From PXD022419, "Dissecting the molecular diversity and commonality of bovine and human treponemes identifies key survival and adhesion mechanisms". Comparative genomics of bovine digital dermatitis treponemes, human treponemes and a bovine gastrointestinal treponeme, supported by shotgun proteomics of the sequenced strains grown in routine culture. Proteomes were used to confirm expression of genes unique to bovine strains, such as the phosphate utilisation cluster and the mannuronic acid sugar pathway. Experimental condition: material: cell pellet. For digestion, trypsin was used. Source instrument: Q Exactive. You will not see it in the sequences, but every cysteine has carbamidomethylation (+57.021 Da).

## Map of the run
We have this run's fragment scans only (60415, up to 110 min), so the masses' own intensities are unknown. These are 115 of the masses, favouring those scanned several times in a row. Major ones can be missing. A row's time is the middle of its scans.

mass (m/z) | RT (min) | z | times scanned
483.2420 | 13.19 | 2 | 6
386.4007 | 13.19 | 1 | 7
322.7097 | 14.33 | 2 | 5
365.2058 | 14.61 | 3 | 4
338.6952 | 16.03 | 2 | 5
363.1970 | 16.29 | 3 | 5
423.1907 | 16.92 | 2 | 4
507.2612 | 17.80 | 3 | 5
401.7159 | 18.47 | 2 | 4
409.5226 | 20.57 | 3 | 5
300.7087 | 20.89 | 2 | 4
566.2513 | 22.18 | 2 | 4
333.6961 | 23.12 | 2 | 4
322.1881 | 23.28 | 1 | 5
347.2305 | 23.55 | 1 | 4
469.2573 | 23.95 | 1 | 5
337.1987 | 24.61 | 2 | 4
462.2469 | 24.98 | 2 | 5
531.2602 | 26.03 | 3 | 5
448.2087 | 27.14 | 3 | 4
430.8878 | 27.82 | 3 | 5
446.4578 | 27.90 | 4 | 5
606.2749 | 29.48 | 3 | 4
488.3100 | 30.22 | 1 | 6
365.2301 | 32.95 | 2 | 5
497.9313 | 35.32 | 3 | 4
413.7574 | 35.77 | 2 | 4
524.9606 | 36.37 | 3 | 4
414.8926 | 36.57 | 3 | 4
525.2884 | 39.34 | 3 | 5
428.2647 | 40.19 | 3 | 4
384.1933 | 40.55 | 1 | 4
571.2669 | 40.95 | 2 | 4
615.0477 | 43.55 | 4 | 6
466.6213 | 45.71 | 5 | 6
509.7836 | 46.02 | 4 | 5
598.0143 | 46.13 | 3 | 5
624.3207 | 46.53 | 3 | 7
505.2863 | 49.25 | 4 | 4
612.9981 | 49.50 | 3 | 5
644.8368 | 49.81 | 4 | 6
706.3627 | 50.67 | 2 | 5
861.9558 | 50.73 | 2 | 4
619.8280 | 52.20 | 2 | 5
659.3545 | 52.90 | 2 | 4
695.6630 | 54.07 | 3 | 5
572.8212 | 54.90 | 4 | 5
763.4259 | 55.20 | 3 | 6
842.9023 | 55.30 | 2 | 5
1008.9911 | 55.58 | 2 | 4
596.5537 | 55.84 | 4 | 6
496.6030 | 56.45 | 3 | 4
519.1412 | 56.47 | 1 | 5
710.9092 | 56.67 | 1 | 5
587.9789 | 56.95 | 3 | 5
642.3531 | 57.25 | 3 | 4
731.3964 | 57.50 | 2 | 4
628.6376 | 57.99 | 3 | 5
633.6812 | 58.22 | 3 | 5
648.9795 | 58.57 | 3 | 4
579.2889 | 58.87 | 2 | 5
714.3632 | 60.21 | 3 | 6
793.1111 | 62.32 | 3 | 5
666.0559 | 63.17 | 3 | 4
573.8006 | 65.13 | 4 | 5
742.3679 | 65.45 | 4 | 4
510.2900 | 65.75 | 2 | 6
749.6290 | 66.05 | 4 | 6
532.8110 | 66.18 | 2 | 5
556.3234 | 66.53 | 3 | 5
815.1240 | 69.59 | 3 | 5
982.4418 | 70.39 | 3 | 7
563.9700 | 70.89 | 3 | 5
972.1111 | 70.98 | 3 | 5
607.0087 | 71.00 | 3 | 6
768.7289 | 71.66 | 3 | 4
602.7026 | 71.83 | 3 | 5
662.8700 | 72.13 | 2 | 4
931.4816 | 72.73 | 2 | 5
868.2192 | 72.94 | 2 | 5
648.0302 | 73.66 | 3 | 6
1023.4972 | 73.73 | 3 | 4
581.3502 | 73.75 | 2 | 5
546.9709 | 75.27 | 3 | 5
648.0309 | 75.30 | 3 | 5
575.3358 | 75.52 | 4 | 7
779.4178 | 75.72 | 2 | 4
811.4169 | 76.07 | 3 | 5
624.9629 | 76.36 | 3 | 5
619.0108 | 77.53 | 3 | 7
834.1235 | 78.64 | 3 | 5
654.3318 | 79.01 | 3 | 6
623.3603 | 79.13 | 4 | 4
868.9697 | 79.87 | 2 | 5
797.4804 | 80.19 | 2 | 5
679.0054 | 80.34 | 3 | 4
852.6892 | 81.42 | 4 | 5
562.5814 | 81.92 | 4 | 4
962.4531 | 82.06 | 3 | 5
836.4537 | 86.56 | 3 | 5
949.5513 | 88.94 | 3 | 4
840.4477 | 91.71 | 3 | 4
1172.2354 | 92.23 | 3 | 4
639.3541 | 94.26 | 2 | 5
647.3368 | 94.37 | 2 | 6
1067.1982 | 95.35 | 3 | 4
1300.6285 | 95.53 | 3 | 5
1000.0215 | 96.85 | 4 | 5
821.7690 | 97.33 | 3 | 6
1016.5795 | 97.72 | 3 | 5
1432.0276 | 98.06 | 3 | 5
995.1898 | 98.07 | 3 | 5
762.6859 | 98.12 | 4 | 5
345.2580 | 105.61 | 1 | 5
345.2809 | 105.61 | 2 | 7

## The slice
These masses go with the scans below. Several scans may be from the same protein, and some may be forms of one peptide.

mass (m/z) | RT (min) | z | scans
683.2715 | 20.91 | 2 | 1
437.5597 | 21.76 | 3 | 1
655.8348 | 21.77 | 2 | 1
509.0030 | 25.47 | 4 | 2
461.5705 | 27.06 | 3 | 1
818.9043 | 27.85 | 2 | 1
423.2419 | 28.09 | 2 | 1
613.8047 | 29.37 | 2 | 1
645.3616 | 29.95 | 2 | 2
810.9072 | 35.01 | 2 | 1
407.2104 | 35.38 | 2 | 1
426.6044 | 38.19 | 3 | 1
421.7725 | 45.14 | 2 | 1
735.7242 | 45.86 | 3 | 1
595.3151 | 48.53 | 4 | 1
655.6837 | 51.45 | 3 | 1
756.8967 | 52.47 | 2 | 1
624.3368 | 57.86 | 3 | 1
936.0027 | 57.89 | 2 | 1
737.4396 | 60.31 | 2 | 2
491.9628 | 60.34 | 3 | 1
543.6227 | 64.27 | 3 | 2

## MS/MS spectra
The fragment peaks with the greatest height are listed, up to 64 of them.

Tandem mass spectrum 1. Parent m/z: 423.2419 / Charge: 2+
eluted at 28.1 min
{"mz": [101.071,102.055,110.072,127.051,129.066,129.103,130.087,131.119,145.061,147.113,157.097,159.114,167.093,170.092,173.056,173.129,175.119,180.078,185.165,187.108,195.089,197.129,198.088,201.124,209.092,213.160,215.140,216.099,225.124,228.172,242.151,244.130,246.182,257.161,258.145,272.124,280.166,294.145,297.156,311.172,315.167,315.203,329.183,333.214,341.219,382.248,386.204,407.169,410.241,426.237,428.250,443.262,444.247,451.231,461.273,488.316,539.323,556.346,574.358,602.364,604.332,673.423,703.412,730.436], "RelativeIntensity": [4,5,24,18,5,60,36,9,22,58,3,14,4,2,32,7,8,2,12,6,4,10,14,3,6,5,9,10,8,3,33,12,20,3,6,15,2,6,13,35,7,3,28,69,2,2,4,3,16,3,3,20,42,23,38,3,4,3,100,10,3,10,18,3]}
Sequences that fit:
* DGVIQSVK, probability 99%
Protein: Urocanate reductase (FUT82_06015, A0AAE6ISU1, Treponema phagedenis)
Assigned peaks:
- y1, 147.113
- y2, 246.182
- y3, 333.214
- y4, 461.273
- y5, 574.358
- y6, 673.423
- b2, 173.056
- b3, 272.124
- y1-H2O, 129.103
- y1-NH3, 130.087
- y2-H2O, 228.172
- y3-H2O, 315.203
- y4-H2O, 443.262
- y4-NH3, 444.247
- y5-H2O, 556.346
- a2, 145.061
- a3, 244.130
- GV internal, 157.097
- SV-CO internal, 159.114
- VI-CO internal, 185.165
- SV internal, 187.108
- QS-H2O internal, 198.088
- VI internal, 213.160
- QS internal, 216.099
- IQ internal, 242.151
- QSV-H2O internal, 297.156
- IQS-H2O internal, 311.172
- QSV internal, 315.167
- IQS internal, 329.183
- VIQ internal, 341.219
- VIQS internal, 428.250
- Q immonium, 101.071

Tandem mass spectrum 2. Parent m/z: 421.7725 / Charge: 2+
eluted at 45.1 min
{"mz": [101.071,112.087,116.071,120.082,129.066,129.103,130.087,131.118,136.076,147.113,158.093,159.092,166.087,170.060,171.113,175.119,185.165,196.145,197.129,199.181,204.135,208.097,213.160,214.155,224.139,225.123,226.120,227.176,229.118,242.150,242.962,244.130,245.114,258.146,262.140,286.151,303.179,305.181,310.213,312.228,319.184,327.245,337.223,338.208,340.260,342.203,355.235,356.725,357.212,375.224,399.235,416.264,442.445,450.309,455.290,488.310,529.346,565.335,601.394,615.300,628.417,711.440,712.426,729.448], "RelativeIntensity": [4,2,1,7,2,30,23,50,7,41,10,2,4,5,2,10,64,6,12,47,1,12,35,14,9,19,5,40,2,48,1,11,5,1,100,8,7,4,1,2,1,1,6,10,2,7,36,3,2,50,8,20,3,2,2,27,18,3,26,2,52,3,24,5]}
Sequences that fit:
* IQLLIDK, probability 99%
Protein: P13 family porin (FUT82_05995, A0AAE6M8G7, Treponema phagedenis)
Assigned peaks:
- y1, 147.113
- y2, 262.140
- y3, 375.224
- y4, 488.310
- y5, 601.394
- y6, 729.448
- b2, 242.150
- b3, 355.235
- y1-H2O, 129.103
- y1-NH3, 130.087
- y2-H2O, 244.130
- y2-NH3, 245.114
- y3-H2O, 357.212
- y6-H2O, 711.440
- y6-NH3, 712.426
- b2-H2O, 224.139
- b2-NH3, 225.123
- b3-H2O, 337.223
- b3-NH3, 338.208
- b4-H2O, 450.309
- a2, 214.155
- LL-CO internal, 199.181
- LL internal, 227.176
- ID internal, 229.118
- LLI internal, 340.260
- LID internal, 342.203
- LLID internal, 455.290
- Q immonium, 101.071
Looks chimeric with: VIVILGAR [z=2] - y1 175.119, b2 213.160, y3 303.179, b3 312.228, y4 416.264, y5 529.346, y6 628.417

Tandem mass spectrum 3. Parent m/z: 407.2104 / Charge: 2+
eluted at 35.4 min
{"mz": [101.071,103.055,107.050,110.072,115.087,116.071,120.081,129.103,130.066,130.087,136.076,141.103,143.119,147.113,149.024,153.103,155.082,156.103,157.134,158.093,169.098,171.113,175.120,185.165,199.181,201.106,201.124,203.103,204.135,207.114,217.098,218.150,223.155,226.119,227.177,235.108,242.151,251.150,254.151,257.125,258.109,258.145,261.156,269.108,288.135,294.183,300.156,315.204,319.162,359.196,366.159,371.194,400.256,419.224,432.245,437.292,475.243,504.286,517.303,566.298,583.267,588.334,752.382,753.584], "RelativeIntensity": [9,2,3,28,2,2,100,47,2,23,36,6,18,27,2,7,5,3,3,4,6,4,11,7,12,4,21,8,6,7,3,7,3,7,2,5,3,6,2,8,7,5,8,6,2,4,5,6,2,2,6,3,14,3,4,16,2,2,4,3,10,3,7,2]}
Sequences that fit: no reliable match

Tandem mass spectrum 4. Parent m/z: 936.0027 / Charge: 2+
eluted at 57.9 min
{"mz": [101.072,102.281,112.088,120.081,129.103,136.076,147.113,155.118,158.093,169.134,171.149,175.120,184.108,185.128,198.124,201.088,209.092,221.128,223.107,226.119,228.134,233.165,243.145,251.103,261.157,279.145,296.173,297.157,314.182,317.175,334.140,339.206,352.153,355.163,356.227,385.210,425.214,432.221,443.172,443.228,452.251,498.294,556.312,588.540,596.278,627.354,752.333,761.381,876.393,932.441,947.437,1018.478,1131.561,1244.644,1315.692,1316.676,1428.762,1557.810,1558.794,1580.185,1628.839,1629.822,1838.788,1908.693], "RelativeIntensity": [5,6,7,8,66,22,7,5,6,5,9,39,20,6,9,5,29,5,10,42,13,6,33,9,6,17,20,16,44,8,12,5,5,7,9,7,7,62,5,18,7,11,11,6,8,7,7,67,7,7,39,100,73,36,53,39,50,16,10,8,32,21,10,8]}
Sequences that fit:
* NKAEIALLAADLTDQER, probability 99%
Protein: P13 family porin (FUT82_05995, A0AAE6M8G7, Treponema phagedenis)
Assigned peaks:
- y1, 175.120
- y3, 432.221
- y6, 761.381
- y7, 876.393
- y8, 947.437
- y9, 1018.478
- y10, 1131.561
- y11, 1244.644
- y12, 1315.692
- y13, 1428.762
- y14, 1557.810
- y15, 1628.839
- b2, 243.145
- b3, 314.182
- b4, 443.228
- b5, 556.312
- b6, 627.354
- b10^2, 498.294
- y1-NH3, 158.093
- b2-NH3, 226.119
- b3-H2O, 296.173
- b3-NH3, 297.157
- b4-H2O, 425.214
- IA internal, 185.128
- AE internal, 201.088
- AEIA internal, 385.210
- Q immonium, 101.072
- R-NH3 immonium, 112.088

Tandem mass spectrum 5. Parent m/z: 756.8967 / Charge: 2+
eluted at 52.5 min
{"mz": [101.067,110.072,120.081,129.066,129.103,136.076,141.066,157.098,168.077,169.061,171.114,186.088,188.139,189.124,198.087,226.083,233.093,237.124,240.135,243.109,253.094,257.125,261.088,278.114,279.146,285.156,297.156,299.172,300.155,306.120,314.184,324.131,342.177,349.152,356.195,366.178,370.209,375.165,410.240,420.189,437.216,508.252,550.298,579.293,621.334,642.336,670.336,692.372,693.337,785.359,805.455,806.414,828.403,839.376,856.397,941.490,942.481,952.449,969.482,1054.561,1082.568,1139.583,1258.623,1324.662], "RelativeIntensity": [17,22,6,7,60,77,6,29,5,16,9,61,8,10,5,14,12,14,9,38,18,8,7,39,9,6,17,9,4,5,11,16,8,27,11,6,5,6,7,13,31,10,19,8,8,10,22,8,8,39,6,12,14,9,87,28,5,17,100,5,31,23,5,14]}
Sequences that fit:
* YNAALHDALLGQGVA, probability 99%
Protein: P13 family porin (FUT82_05995, A0AAE6M8G7, Treponema phagedenis)
Assigned peaks:
- y2, 189.124
- b2, 278.114
- b3, 349.152
- b4, 420.189
- b6, 670.336
- b7, 785.359
- b8, 856.397
- b9, 969.482
- b10, 1082.568
- b11, 1139.583
- b13, 1324.662
- y2-H2O, 171.114
- y4-H2O, 356.195
- b2-NH3, 261.088
- b8-NH3, 839.376
- b9-NH3, 952.449
- a6, 642.336
- a8, 828.403
- a9, 941.490
- GV-CO internal, 129.103
- GV internal, 157.098
- NA internal, 186.088
- GQG internal, 243.109
- HD internal, 253.094
- NAA internal, 257.125
- QGV internal, 285.156
- LGQ internal, 299.172
- DAL internal, 300.155
- HDA internal, 324.131
- GQGV internal, 342.177
- LHD internal, 366.178
- NAAL internal, 370.209
- ALHD internal, 437.216
- H immonium, 110.072
- Y immonium, 136.076

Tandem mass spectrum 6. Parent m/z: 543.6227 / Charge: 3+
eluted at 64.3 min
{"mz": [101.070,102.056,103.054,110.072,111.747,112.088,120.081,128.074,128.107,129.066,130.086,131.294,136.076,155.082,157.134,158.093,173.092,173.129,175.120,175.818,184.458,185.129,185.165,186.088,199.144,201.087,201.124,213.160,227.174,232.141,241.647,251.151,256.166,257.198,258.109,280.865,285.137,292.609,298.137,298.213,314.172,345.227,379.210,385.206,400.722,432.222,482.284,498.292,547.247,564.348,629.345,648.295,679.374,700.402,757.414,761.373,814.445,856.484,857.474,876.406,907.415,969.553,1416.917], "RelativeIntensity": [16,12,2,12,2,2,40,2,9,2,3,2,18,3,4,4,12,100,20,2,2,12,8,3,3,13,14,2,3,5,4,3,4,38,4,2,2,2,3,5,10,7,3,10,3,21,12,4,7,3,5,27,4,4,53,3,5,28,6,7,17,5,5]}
Against scan 4, the neutral mass is about 242.14 Da lighter. Shared peaks include that scan's y1, y3, y6 and y7. Shifted by that mass: that scan's b4 to 201.087 (b2 here), b5 to 314.172 (b3 here), b6 to 385.206 (b4 here).
Sequences that fit:
* AEIALLAADLTDQER, probability 99%
Protein: P13 family porin (FUT82_05995, A0AAE6M8G7, Treponema phagedenis)
Assigned peaks:
- y1, 175.120
- y3, 432.222
- y4, 547.247
- y5, 648.295
- y6, 761.373
- y7, 876.406
- b2, 201.087
- b3, 314.172
- b4, 385.206
- b5, 498.292
- y1-NH3, 158.093
- a2, 173.092
- LAA internal, 256.166
- AAD internal, 258.109
- IAL internal, 298.213
- Q immonium, 101.070
- E immonium, 102.056
- R-NH3 immonium, 112.088
Looks chimeric with: TVDSLKGQYDVLVGAFHLGR [z=4] - b2 201.124, y2 232.141, y3 345.227, y4 482.284, y7 757.414, y8 856.484

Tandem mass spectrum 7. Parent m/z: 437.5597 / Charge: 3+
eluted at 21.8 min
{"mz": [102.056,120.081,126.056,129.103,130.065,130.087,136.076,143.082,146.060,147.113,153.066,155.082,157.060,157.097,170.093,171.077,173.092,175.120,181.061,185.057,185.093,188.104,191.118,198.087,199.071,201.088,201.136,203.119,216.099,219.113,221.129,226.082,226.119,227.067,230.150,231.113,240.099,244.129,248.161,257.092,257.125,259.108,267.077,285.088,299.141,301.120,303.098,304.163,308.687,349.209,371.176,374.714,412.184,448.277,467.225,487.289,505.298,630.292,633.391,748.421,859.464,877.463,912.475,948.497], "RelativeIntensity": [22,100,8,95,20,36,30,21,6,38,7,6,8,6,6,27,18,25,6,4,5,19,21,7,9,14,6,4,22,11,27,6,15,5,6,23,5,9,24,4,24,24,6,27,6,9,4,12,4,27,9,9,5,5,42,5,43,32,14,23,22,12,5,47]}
Sequences that fit:
* NTFAEDKGVTTK, probability 99%
Protein: Urocanate reductase (FUT82_06015, A0AAE6ISU1, Treponema phagedenis)
Assigned peaks:
- y1, 147.113
- y2, 248.161
- y3, 349.209
- y4, 448.277
- y5, 505.298
- y6, 633.391
- y7, 748.421
- y7^2, 374.714
- y8, 877.463
- y9, 948.497
- b2, 216.099
- y1-H2O, 129.103
- y1-NH3, 130.087
- y2-H2O, 230.150
- y5-H2O, 487.289
- y6-NH3^2, 308.687
- b2-H2O, 198.087
- b2-NH3, 199.071
- a2, 188.104
- GV internal, 157.097
- AE-CO internal, 173.092
- FA-CO internal, 191.118
- AE internal, 201.088
- FA internal, 219.113
- DK internal, 244.129
- E immonium, 102.056
- F immonium, 120.081

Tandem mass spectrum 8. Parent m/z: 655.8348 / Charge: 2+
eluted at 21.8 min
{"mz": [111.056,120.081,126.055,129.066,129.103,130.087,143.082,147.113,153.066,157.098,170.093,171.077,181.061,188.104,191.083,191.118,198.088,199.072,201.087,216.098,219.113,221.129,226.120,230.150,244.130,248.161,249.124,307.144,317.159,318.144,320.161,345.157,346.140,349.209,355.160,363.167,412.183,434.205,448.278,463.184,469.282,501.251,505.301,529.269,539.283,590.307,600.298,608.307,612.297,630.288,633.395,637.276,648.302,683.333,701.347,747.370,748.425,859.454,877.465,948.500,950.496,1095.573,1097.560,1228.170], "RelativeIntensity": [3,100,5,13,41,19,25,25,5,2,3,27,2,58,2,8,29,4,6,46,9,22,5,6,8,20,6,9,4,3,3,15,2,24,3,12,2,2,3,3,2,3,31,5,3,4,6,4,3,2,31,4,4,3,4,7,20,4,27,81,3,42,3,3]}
The same neutral mass as scan 7, at another charge and at about the same time. Shared peaks include that scan's y2, y3, y4, y5, y6, y7, y8 and y9.
Sequences that fit:
* NTFAEDKGVTTK, probability 99%
Protein: Urocanate reductase (FUT82_06015, A0AAE6ISU1, Treponema phagedenis)
Assigned peaks:
- y1, 147.113
- y2, 248.161
- y3, 349.209
- y4, 448.278
- y5, 505.301
- y6, 633.395
- y7, 748.425
- y8, 877.465
- y9, 948.500
- y10, 1095.573
- b2, 216.098
- b3, 363.167
- b4, 434.205
- y1-H2O, 129.103
- y1-NH3, 130.087
- y2-H2O, 230.150
- y8-H2O, 859.454
- y10-H2O^2, 539.283
- b2-H2O, 198.088
- b2-NH3, 199.072
- b3-H2O, 345.157
- b3-NH3, 346.140
- a2, 188.104
- GV internal, 157.098
- FA-CO internal, 191.118
- AE internal, 201.087
- FA internal, 219.113
- TF-CO internal, 221.129
- DK internal, 244.130
- TF internal, 249.124
- TFA internal, 320.161
- FAED internal, 463.184
- F immonium, 120.081

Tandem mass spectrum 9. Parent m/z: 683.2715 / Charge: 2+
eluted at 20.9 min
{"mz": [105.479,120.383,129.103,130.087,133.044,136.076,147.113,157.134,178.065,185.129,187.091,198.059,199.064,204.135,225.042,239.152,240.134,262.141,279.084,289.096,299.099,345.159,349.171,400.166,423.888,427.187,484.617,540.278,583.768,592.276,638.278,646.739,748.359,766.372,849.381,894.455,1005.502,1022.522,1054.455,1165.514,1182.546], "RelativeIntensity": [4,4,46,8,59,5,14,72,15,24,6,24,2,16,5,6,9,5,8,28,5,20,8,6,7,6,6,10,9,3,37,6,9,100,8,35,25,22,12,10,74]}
Sequences that fit:
* M(ox)MNSATSYDSDK, probability 55%
* MM(ox)NSATSYDSDK, probability 35%
Protein: P13 family porin (FUT82_05995, A0AAE6M8G7, Treponema phagedenis)
Assigned peaks for the first candidate:
- y1, 147.113
- y2, 262.141
- y3, 349.171
- b2, 279.084
- y1-H2O, 129.103
- y1-NH3, 130.087
- Y immonium, 136.076

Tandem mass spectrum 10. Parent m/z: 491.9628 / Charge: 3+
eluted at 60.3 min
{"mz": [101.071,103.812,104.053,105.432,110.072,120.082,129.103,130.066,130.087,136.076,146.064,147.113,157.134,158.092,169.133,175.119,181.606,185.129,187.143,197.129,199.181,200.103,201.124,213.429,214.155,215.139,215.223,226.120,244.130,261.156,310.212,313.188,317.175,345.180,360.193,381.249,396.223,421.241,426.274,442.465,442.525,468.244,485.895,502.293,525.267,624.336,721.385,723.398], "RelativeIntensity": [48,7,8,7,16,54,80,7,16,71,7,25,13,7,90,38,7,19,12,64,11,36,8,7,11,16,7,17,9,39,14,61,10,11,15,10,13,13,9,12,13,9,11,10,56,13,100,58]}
Sequences that fit:
* IAQLITLPVYTNK, probability 99%
Protein: P13 family porin (FUT82_05995, A0AAE6M8G7, Treponema phagedenis)
Assigned peaks:
- y1, 147.113
- y2, 261.156
- y3^2, 181.606
- y4, 525.267
- y5, 624.336
- y6, 721.385
- b2, 185.129
- b3, 313.188
- b4, 426.274
- y1-H2O, 129.103
- y1-NH3, 130.087
- y2-NH3, 244.130
- y3-NH3, 345.180
- a2, 157.134
- LPV internal, 310.212
- PVY internal, 360.193
- Q immonium, 101.071
- Y immonium, 136.076

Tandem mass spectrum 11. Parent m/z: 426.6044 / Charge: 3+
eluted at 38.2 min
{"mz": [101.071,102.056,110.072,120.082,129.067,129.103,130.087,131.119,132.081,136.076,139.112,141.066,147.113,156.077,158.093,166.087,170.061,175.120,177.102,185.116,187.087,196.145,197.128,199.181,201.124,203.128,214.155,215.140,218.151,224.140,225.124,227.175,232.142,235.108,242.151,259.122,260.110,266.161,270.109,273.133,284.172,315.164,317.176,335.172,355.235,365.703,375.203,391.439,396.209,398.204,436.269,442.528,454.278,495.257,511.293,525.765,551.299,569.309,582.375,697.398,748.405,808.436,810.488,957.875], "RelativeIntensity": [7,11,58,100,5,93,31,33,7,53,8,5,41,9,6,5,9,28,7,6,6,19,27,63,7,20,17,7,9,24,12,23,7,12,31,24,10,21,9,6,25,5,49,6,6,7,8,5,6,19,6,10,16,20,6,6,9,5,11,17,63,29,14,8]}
Compared with scan 2, this peptide measures about 435.26 Da heavier. The peaks in common include scan 2's b2, b3 and y1. Moved by the same mass: scan 2's y2 to 697.398 (y6 here), y3 to 810.488 (y7 here).
Sequences that fit:
* IQLLIDKGLHK, probability 99%
Protein: P13 family porin (FUT82_05995, A0AAE6M8G7, Treponema phagedenis)
Assigned peaks:
- y1, 147.113
- y2, 284.172
- y4, 454.278
- y5, 582.375
- y6, 697.398
- y7, 810.488
- b2, 242.151
- b3, 355.235
- y1-H2O, 129.103
- y1-NH3, 130.087
- y2-H2O, 266.161
- y4-H2O, 436.269
- b2-H2O, 224.140
- b2-NH3, 225.124
- a2, 214.155
- Q immonium, 101.071
- H immonium, 110.072

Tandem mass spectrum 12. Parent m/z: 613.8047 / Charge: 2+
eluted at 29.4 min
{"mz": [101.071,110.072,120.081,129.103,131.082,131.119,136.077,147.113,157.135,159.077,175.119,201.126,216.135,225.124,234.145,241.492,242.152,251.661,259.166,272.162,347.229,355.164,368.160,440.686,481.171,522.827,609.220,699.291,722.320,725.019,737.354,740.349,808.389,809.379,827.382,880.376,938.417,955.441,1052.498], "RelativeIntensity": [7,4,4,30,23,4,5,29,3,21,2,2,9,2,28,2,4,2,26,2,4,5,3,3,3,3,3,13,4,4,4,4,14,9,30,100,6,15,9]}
Sequences that fit:
* SALQSANADLSK plus a sodium ion in place of a proton (+21.982 Da), site not determined, probability 90%
Protein: Urocanate reductase (FUT82_06015, A0AAE6ISU1, Treponema phagedenis)
Assigned peaks:
- y1, 147.113
- y2, 234.145
- y3, 347.229
- y7, 740.349
- y8, 827.382
- y9, 955.441
- b2, 159.077
- b3, 272.162
- b9, 880.376
- y1-H2O, 129.103
- y2-H2O, 216.135
- y8-H2O, 809.379
- y9-NH3, 938.417
- a2, 131.082
- LQ internal, 242.152
- Q immonium, 101.071

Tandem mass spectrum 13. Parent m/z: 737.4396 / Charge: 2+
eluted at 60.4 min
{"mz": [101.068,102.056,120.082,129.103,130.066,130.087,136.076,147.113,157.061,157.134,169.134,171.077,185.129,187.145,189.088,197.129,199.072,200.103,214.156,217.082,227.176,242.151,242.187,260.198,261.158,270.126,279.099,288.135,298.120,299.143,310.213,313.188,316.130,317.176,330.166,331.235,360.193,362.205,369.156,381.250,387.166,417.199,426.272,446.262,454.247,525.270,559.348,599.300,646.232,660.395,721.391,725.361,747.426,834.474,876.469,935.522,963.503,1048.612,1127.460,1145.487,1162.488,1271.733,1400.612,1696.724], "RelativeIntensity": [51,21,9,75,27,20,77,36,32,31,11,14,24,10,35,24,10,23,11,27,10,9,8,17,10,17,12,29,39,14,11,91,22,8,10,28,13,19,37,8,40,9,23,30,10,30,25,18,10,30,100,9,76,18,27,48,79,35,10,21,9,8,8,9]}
The same neutral mass as scan 10, in a different charge state and at about the same time. Shared peaks include that scan's b2, b3, b4, y1, y2, y4 and y6.
Sequences that fit:
* IAQLITLPVYTNK, probability 99%
Protein: P13 family porin (FUT82_05995, A0AAE6M8G7, Treponema phagedenis)
Assigned peaks:
- y1, 147.113
- y2, 261.158
- y3, 362.205
- y4, 525.270
- y6, 721.391
- y7, 834.474
- y8, 935.522
- y9, 1048.612
- b2, 185.129
- b3, 313.188
- b4, 426.272
- y1-H2O, 129.103
- y1-NH3, 130.087
- y11-H2O, 1271.733
- a2, 157.134
- LPV internal, 310.213
- PVY internal, 360.193
- Y immonium, 136.076
Looks chimeric with: EWAIKDGDDDKYYDSALSESTLDALK [z=4] - y2 260.198, b2 316.130, y3 331.235, b3 387.166, y4 446.262, y5 559.348, y6 660.395, y7 747.426, y8 876.469, y9 963.503

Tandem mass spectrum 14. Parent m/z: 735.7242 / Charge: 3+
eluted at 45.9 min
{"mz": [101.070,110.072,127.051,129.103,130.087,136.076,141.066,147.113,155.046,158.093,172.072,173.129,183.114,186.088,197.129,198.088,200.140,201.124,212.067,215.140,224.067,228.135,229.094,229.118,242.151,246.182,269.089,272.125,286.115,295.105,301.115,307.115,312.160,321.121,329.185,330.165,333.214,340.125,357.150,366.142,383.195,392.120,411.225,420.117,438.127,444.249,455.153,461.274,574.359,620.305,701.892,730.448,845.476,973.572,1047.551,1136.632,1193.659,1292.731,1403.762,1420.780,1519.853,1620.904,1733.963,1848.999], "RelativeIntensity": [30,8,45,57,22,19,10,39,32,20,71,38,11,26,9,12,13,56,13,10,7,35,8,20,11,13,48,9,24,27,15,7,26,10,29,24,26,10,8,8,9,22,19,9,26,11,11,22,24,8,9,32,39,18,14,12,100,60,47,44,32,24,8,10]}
Relative to scan 1, this peptide measures about 1359.68 Da heavier. Recurring here: scan 1's y1, y2, y3, y4 and y5.
Sequences that fit:
* GNNADITVQVGYKDGVIQSVK, probability 99%
Protein: Urocanate reductase (FUT82_06015, A0AAE6ISU1, Treponema phagedenis)
Assigned peaks:
- y1, 147.113
- y2, 246.182
- y3, 333.214
- y4, 461.274
- y5, 574.359
- y7, 730.448
- y8, 845.476
- y9, 973.572
- y10, 1136.632
- y11, 1193.659
- y12, 1292.731
- y13, 1420.780
- y14, 1519.853
- y15, 1620.904
- y16, 1733.963
- y17, 1848.999
- b2, 172.072
- b3, 286.115
- b4, 357.150
- y1-H2O, 129.103
- y1-NH3, 130.087
- y4-NH3, 444.249
- y13-NH3, 1403.762
- y13-H2O^2, 701.892
- b2-NH3, 155.046
- b3-NH3, 269.089
- b4-NH3, 340.125
- b5-NH3, 455.153
- NA-CO internal, 158.093
- TV-CO internal, 173.129
- TV-H2O internal, 183.114
- NA internal, 186.088
- IT-H2O internal, 197.129
- VQ-CO internal, 200.140
- TV internal, 201.124
- IT internal, 215.140
- VQ internal, 228.135
- NN internal, 229.094
- DI internal, 229.118
- IQ internal, 242.151
- DGV internal, 272.125
- NAD internal, 301.115
- TVQ internal, 329.185
- DIT internal, 330.165
- Q immonium, 101.070
- Y immonium, 136.076

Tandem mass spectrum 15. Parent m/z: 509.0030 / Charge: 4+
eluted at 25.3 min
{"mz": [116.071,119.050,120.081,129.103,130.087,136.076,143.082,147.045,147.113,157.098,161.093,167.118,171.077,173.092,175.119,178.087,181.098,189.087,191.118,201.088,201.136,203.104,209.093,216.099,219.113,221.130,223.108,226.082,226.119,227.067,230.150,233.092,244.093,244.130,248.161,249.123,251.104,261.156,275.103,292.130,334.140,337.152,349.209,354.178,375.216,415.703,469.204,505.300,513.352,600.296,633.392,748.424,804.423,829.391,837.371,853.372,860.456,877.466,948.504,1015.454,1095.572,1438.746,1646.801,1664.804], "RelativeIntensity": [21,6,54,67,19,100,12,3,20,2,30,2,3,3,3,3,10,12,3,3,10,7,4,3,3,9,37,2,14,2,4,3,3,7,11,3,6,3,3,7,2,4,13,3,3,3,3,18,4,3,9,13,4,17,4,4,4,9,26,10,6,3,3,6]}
Compared with scan 7, the neutral mass is about 722.33 Da heavier. The peaks in common include that scan's y1, y2, y3, y5, y6, y7, y8 and y9.
Sequences that fit:
* TSYQDKNTFAEDKGVTTK, probability 99%
Protein: Urocanate reductase (FUT82_06015, A0AAE6ISU1, Treponema phagedenis)
Assigned peaks:
- y1, 147.113
- y2, 248.161
- y3, 349.209
- y5, 505.300
- y6, 633.392
- y7, 748.424
- y8, 877.466
- y9, 948.504
- y10, 1095.572
- y13, 1438.746
- b2, 189.087
- b7, 837.371
- y1-H2O, 129.103
- y1-NH3, 130.087
- y2-H2O, 230.150
- y2-NH3^2, 116.071
- y15-NH3, 1664.804
- b2-H2O, 171.077
- b3-H2O, 334.140
- a2, 161.093
- GV internal, 157.098
- AE-CO internal, 173.092
- FA-CO internal, 191.118
- AE internal, 201.088
- TT internal, 203.104
- NT internal, 216.099
- FA internal, 219.113
- TF-CO internal, 221.130
- SY-CO internal, 223.108
- SY-H2O internal, 233.092
- QD internal, 244.093
- DK internal, 244.130
- TF internal, 249.123
- SY internal, 251.104
- YQ internal, 292.130
- F immonium, 120.081
- Y immonium, 136.076

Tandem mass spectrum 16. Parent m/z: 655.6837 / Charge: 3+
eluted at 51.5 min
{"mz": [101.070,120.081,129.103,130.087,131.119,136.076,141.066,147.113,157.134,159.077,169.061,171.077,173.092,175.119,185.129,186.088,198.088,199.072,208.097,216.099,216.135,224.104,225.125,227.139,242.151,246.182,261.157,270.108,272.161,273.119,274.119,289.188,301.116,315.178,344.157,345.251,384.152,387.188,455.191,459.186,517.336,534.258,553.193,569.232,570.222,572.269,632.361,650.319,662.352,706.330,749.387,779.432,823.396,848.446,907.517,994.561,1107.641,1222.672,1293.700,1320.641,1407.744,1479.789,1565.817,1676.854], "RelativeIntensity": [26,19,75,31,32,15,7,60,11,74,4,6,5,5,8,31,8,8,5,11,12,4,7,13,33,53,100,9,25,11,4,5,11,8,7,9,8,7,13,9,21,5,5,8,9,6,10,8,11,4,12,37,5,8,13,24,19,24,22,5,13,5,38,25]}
Compared with scan 12, the neutral mass is about 738.43 Da heavier. The peaks in common include scan 12's b2, b3 and y1. Moved by the same mass: scan 12's y8 to 1565.817 (y15 here).
Sequences that fit:
* SALQSANADLSKFDTAVVK, probability 99%
Protein: Urocanate reductase (FUT82_06015, A0AAE6ISU1, Treponema phagedenis)
Assigned peaks:
- y1, 147.113
- y2, 246.182
- y3, 345.251
- y5, 517.336
- y6, 632.361
- y7, 779.432
- y9, 994.561
- y10, 1107.641
- y11, 1222.672
- y12, 1293.700
- y13, 1407.744
- y15, 1565.817
- b2, 159.077
- b3, 272.161
- y1-H2O, 129.103
- y1-NH3, 130.087
- y16-NH3, 1676.854
- b2-H2O, 141.066
- AL-CO internal, 157.134
- TA internal, 173.092
- AL internal, 185.129
- AN internal, 186.088
- QS-H2O internal, 198.088
- QS internal, 216.099
- SK internal, 216.135
- LQ internal, 242.151
- SAN internal, 273.119
- NAD internal, 301.116
- SANA internal, 344.157
- ADLS internal, 387.188
- Q immonium, 101.070
- F immonium, 120.081

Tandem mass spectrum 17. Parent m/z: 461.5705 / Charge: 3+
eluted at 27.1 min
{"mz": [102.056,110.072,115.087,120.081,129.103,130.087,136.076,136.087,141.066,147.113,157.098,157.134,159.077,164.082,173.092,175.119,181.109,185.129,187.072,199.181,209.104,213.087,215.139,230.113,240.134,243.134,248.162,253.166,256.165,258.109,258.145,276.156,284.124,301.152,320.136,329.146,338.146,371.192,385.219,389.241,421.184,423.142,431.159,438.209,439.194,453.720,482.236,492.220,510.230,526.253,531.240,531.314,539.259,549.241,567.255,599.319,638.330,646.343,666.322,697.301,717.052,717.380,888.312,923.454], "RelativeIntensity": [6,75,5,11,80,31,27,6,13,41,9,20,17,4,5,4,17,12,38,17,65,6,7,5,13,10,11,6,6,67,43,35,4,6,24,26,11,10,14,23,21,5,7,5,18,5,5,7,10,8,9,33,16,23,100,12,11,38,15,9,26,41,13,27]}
Sequences that fit:
* HAETAGVADAALEK, probability 99%
Protein: Urocanate reductase (FUT82_06015, A0AAE6ISU1, Treponema phagedenis)
Assigned peaks:
- y1, 147.113
- y2, 276.156
- y3, 389.241
- y5, 531.314
- y6, 646.343
- y7, 717.380
- b2, 209.104
- b3, 338.146
- b4, 439.194
- b5, 510.230
- b6, 567.255
- b7, 666.322
- y1-H2O, 129.103
- y1-NH3, 130.087
- y2-H2O, 258.145
- b3-H2O, 320.136
- b4-H2O, 421.184
- b5-H2O, 492.220
- b6-H2O, 549.241
- a2, 181.109
- a5, 482.236
- a6, 539.259
- a7, 638.330
- GV internal, 157.098
- AL-CO internal, 157.134
- AD-CO internal, 159.077
- TA internal, 173.092
- AL internal, 185.129
- AD internal, 187.072
- LE-CO internal, 215.139
- TAG internal, 230.113
- LE internal, 243.134
- AAL internal, 256.165
- ADA internal, 258.109
- ADAA internal, 329.146
- DAAL internal, 371.192
- E immonium, 102.056
- H immonium, 110.072

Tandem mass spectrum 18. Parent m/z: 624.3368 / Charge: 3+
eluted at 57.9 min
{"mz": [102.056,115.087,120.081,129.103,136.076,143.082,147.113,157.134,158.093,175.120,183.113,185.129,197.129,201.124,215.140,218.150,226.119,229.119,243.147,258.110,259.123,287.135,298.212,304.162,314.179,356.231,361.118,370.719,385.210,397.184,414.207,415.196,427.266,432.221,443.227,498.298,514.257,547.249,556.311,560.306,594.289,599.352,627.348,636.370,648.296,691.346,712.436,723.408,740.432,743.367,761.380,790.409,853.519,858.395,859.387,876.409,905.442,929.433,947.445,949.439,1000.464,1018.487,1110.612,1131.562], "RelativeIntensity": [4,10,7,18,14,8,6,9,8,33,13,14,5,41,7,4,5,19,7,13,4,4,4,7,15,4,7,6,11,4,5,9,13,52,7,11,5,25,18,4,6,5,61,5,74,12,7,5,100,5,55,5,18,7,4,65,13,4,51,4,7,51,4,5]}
Same neutral mass as scan 4, in a different charge state and at about the same time. Recurring here: scan 4's b10^2, y1, y3, y6, y7, y8, y9 and y10.
Sequences that fit:
* NKAEIALLAADLTDQER, probability 99%
Protein: P13 family porin (FUT82_05995, A0AAE6M8G7, Treponema phagedenis)
Assigned peaks:
- y1, 175.120
- y2, 304.162
- y3, 432.221
- y4, 547.249
- y5, 648.296
- y6, 761.380
- y7, 876.409
- y8, 947.445
- y9, 1018.487
- y10, 1131.562
- b2, 243.147
- b3, 314.179
- b4, 443.227
- b5, 556.311
- b6, 627.348
- b7, 740.432
- b7^2, 370.719
- b8, 853.519
- b8^2, 427.266
- b10^2, 498.298
- b11, 1110.612
- y1-NH3, 158.093
- y2-NH3, 287.135
- y3-H2O, 414.207
- y3-NH3, 415.196
- y6-H2O, 743.367
- y7-H2O, 858.395
- y7-NH3, 859.387
- y8-H2O, 929.433
- y9-H2O, 1000.464
- b2-NH3, 226.119
- b7-NH3, 723.408
- a6, 599.352
- a7, 712.436
- AA-CO internal, 115.087
- AA internal, 143.082
- IA-CO internal, 157.134
- IA internal, 185.129
- LT-H2O internal, 197.129
- DL-CO internal, 201.124
- LT internal, 215.140
- DL internal, 229.119
- QE internal, 258.110
- IAL internal, 298.212
- AEIA internal, 385.210
- E immonium, 102.056

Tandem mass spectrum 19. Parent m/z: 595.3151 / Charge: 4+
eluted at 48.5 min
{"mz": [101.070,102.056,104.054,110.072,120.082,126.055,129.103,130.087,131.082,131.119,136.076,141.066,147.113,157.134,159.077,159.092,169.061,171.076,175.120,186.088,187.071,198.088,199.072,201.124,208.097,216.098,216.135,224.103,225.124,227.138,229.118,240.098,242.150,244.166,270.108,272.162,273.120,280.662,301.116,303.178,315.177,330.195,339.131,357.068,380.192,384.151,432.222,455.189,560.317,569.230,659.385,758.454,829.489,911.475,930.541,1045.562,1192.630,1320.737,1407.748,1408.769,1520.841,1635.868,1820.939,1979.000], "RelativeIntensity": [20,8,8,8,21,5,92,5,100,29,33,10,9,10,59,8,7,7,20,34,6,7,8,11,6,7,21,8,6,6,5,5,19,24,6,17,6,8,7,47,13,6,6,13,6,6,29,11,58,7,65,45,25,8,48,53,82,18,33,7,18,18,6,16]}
Against scan 16, this peptide measures about 413.20 Da heavier. Recurring here: that scan's b2 and b3. Shifted by that mass: scan 16's y1 to 560.317 (y4 here), y2 to 659.385 (y5 here), y3 to 758.454 (y6 here), y5 to 930.541 (y8 here), y6 to 1045.562 (y9 here).
Sequences that fit:
* SALQSANADLSKFDTAVVKEQR, probability 99%
Protein: Urocanate reductase (FUT82_06015, A0AAE6ISU1, Treponema phagedenis)
Assigned peaks:
- y1, 175.120
- y2, 303.178
- y3, 432.222
- y4, 560.317
- y4^2, 280.662
- y5, 659.385
- y5^2, 330.195
- y6, 758.454
- y7, 829.489
- y8, 930.541
- y9, 1045.562
- y10, 1192.630
- y11, 1320.737
- y12, 1407.748
- y13, 1520.841
- y14, 1635.868
- y16, 1820.939
- y18, 1979.000
- b2, 159.077
- b3, 272.162
- y3-NH3^2, 208.097
- b2-H2O, 141.066
- a2, 131.082
- a3, 244.166
- AN internal, 186.088
- AD internal, 187.071
- QS-H2O internal, 198.088
- LS internal, 201.124
- QS internal, 216.098
- SK internal, 216.135
- DL internal, 229.118
- LQ internal, 242.150
- SAN internal, 273.120
- NAD internal, 301.116
- Q immonium, 101.070
- E immonium, 102.056
- F immonium, 120.082

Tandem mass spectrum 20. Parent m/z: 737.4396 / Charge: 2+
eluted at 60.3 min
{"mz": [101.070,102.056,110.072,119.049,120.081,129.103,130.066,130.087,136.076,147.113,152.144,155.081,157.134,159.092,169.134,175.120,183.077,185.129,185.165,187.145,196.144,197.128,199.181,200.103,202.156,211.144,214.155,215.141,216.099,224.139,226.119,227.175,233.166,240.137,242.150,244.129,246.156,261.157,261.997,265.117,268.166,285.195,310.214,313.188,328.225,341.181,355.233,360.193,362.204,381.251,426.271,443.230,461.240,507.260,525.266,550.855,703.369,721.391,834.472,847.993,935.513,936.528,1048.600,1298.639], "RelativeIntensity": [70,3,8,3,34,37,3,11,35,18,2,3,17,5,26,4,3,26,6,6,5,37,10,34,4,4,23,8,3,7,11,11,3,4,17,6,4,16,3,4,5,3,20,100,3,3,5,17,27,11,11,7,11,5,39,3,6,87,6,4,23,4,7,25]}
The same precursor as scan 13 and at about the same time. Recurring here: that scan's y1, y2, y3, y4, y6, y7, y8 and y9.
Sequences that fit:
* IAQLITLPVYTNK, probability 99%
Protein: P13 family porin (FUT82_05995, A0AAE6M8G7, Treponema phagedenis)
Assigned peaks:
- y1, 147.113
- y2, 261.157
- y3, 362.204
- y4, 525.266
- y6, 721.391
- y7, 834.472
- y8, 935.513
- y9, 1048.600
- b2, 185.129
- b3, 313.188
- b4, 426.271
- y1-H2O, 129.103
- y1-NH3, 130.087
- y2-NH3, 244.129
- y4-H2O, 507.260
- a2, 157.134
- a3, 285.195
- PV-CO internal, 169.134
- IT-CO internal, 187.145
- PV internal, 197.128
- LI-CO internal, 199.181
- AQ internal, 200.103
- LP internal, 211.144
- QL-CO internal, 214.155
- IT internal, 215.141
- TN internal, 216.099
- LI internal, 227.175
- QL internal, 242.150
- YT internal, 265.117
- LPV internal, 310.214
- LIT internal, 328.225
- QLI internal, 355.233
- PVY internal, 360.193
- PVYT internal, 461.240
- Q immonium, 101.070
- Y immonium, 136.076

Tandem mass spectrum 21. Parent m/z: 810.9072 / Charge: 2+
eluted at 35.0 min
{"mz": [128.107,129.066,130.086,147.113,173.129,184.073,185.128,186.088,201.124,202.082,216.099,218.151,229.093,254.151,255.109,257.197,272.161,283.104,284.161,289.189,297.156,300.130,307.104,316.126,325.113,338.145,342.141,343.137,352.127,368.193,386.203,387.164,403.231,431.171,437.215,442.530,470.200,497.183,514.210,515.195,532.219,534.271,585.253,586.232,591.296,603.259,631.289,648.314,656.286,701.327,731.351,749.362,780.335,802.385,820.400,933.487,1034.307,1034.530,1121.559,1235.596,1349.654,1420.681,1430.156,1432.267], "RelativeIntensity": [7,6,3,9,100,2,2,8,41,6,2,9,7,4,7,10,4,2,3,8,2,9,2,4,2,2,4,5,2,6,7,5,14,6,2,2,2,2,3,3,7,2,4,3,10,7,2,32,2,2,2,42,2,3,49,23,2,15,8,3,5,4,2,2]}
Sequences that fit:
* SIAGGNSTLATGGMNAAK, probability 99%
Protein: Urocanate reductase (FUT82_06015, A0AAE6ISU1, Treponema phagedenis)
Assigned peaks:
- y1, 147.113
- y2, 218.151
- y3, 289.189
- y4, 403.231
- y5, 534.271
- y6, 591.296
- y7, 648.314
- y8, 749.362
- y9, 820.400
- y10, 933.487
- y11, 1034.530
- y12, 1121.559
- y13, 1235.596
- y15, 1349.654
- y16, 1420.681
- b2, 201.124
- b3, 272.161
- b5, 386.203
- y1-NH3, 130.086
- y7-NH3, 631.289
- y8-H2O, 731.351
- b3-H2O, 254.151
- b5-H2O, 368.193
- a2, 173.129
- prec-NH3^2, 802.385
- AG internal, 129.066
- NS-H2O internal, 184.073
- IA internal, 185.128
- NA internal, 186.088
- NS internal, 202.082
- TGG internal, 216.099
- GGN internal, 229.093
- AGGN internal, 300.130
- GGNS internal, 316.126

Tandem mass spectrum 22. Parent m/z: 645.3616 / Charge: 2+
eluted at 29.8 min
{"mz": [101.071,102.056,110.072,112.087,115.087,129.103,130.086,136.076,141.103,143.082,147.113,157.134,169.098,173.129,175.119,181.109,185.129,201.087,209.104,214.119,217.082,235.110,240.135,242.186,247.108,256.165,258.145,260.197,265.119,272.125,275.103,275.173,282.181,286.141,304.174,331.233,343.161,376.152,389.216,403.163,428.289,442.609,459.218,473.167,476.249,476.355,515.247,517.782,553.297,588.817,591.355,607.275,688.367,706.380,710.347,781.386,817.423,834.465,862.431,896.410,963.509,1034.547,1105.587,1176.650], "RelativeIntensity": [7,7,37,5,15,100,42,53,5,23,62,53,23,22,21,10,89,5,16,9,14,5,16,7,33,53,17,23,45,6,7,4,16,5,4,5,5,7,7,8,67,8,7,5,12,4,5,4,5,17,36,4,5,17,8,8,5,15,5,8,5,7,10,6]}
Sequences that fit:
* IAAAEKDYPALK, probability 99%
Protein: Urocanate reductase (FUT82_06015, A0AAE6ISU1, Treponema phagedenis)
Assigned peaks:
- y1, 147.113
- y2, 260.197
- y3, 331.233
- y4, 428.289
- y5, 591.355
- y6, 706.380
- y7, 834.465
- y8, 963.509
- y9, 1034.547
- y9^2, 517.782
- y10, 1105.587
- y10^2, 553.297
- y11^2, 588.817
- b2, 185.129
- b3, 256.165
- b8, 862.431
- y1-H2O, 129.103
- y1-NH3, 130.086
- y2-H2O, 242.186
- y6-H2O, 688.367
- a2, 157.134
- AA-CO internal, 115.087
- PA-CO internal, 141.103
- AA internal, 143.082
- PA internal, 169.098
- AE internal, 201.087
- AAA internal, 214.119
- EK-H2O internal, 240.135
- EK internal, 258.145
- AAE internal, 272.125
- PAL internal, 282.181
- AAAE internal, 343.161
- DYP internal, 376.152
- E immonium, 102.056
- Y immonium, 136.076

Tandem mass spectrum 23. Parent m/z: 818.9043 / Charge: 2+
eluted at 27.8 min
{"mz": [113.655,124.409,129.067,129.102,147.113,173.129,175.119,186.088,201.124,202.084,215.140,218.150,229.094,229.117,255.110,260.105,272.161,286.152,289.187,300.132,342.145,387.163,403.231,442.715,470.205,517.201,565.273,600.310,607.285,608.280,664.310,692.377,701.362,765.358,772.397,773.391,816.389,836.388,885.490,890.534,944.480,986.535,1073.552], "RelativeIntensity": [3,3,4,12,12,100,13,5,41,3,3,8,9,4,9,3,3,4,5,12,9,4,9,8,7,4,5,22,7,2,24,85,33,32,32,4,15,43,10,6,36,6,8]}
Relative to scan 21, the neutral mass is about 15.99 Da heavier. The peaks in common include scan 21's b2, b3, y1, y2, y3 and y4. Shifted by that mass: that scan's y6 to 607.285, y7 to 664.310, y8 to 765.358, y9 to 836.388.
Sequences that fit:
* SIAGGNSTLATGGM(ox)NAAK, probability 99%
Protein: Urocanate reductase (FUT82_06015, A0AAE6ISU1, Treponema phagedenis)
Assigned peaks:
- y1, 147.113
- y2, 218.150
- y3, 289.187
- y4, 403.231
- y6, 607.285
- y7, 664.310
- y8, 765.358
- y9, 836.388
- b2, 201.124
- b3, 272.161
- y1-H2O, 129.102
- y7-CH4SO, 600.310
- y8-CH4SO, 701.362
- y9-CH4SO, 772.397
- a2, 173.129
- AG internal, 129.067
- NA internal, 186.088
- NS internal, 202.084
- TL internal, 215.140
- GGN internal, 229.094
- AGGN internal, 300.132

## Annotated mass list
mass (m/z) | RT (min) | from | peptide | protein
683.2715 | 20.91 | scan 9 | M(ox)MNSATSYDSDK (site uncertain) | P13 family porin (A0AAE6M8G7)
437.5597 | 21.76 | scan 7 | NTFAEDKGVTTK | Urocanate reductase (A0AAE6ISU1)
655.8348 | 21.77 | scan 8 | NTFAEDKGVTTK | Urocanate reductase (A0AAE6ISU1)
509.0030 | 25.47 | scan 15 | TSYQDKNTFAEDKGVTTK | Urocanate reductase (A0AAE6ISU1)
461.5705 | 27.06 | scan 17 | HAETAGVADAALEK | Urocanate reductase (A0AAE6ISU1)
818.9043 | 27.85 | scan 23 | SIAGGNSTLATGGM(ox)NAAK | Urocanate reductase (A0AAE6ISU1)
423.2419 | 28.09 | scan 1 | DGVIQSVK | Urocanate reductase (A0AAE6ISU1)
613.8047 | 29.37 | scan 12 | SALQSANADLSK plus a sodium ion in place of a proton (+21.982 Da), site not determined | Urocanate reductase (A0AAE6ISU1)
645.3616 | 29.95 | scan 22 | IAAAEKDYPALK | Urocanate reductase (A0AAE6ISU1)
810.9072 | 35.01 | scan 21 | SIAGGNSTLATGGMNAAK | Urocanate reductase (A0AAE6ISU1)
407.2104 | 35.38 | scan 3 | unlabelled | -
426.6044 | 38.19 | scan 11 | IQLLIDKGLHK | P13 family porin (A0AAE6M8G7)
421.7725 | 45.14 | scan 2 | IQLLIDK | P13 family porin (A0AAE6M8G7)
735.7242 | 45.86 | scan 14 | GNNADITVQVGYKDGVIQSVK | Urocanate reductase (A0AAE6ISU1)
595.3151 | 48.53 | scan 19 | SALQSANADLSKFDTAVVKEQR | Urocanate reductase (A0AAE6ISU1)
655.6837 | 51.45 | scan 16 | SALQSANADLSKFDTAVVK | Urocanate reductase (A0AAE6ISU1)
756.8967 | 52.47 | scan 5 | YNAALHDALLGQGVA | P13 family porin (A0AAE6M8G7)
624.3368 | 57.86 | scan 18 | NKAEIALLAADLTDQER | P13 family porin (A0AAE6M8G7)
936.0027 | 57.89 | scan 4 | NKAEIALLAADLTDQER | P13 family porin (A0AAE6M8G7)
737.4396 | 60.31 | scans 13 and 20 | IAQLITLPVYTNK | P13 family porin (A0AAE6M8G7)
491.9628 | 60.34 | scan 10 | IAQLITLPVYTNK | P13 family porin (A0AAE6M8G7)
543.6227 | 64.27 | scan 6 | AEIALLAADLTDQER | P13 family porin (A0AAE6M8G7)

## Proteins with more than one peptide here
- Scans 1, 7, 8, 12, 14, 15, 16, 17, 19, 21, 22 and 23: 10 peptides of Urocanate reductase (FUT82_06015, A0AAE6ISU1, Treponema phagedenis). These scans cover residues 35-55, 59-72, 104-125 and 164-211 of its 613 residues.
- Scans 2, 4, 5, 6, 9, 10, 11, 13, 18 and 20: 7 peptides of P13 family porin (FUT82_05995, A0AAE6M8G7, Treponema phagedenis). These scans cover residues 36-63, 124-135 and 159-186 of its 212 residues.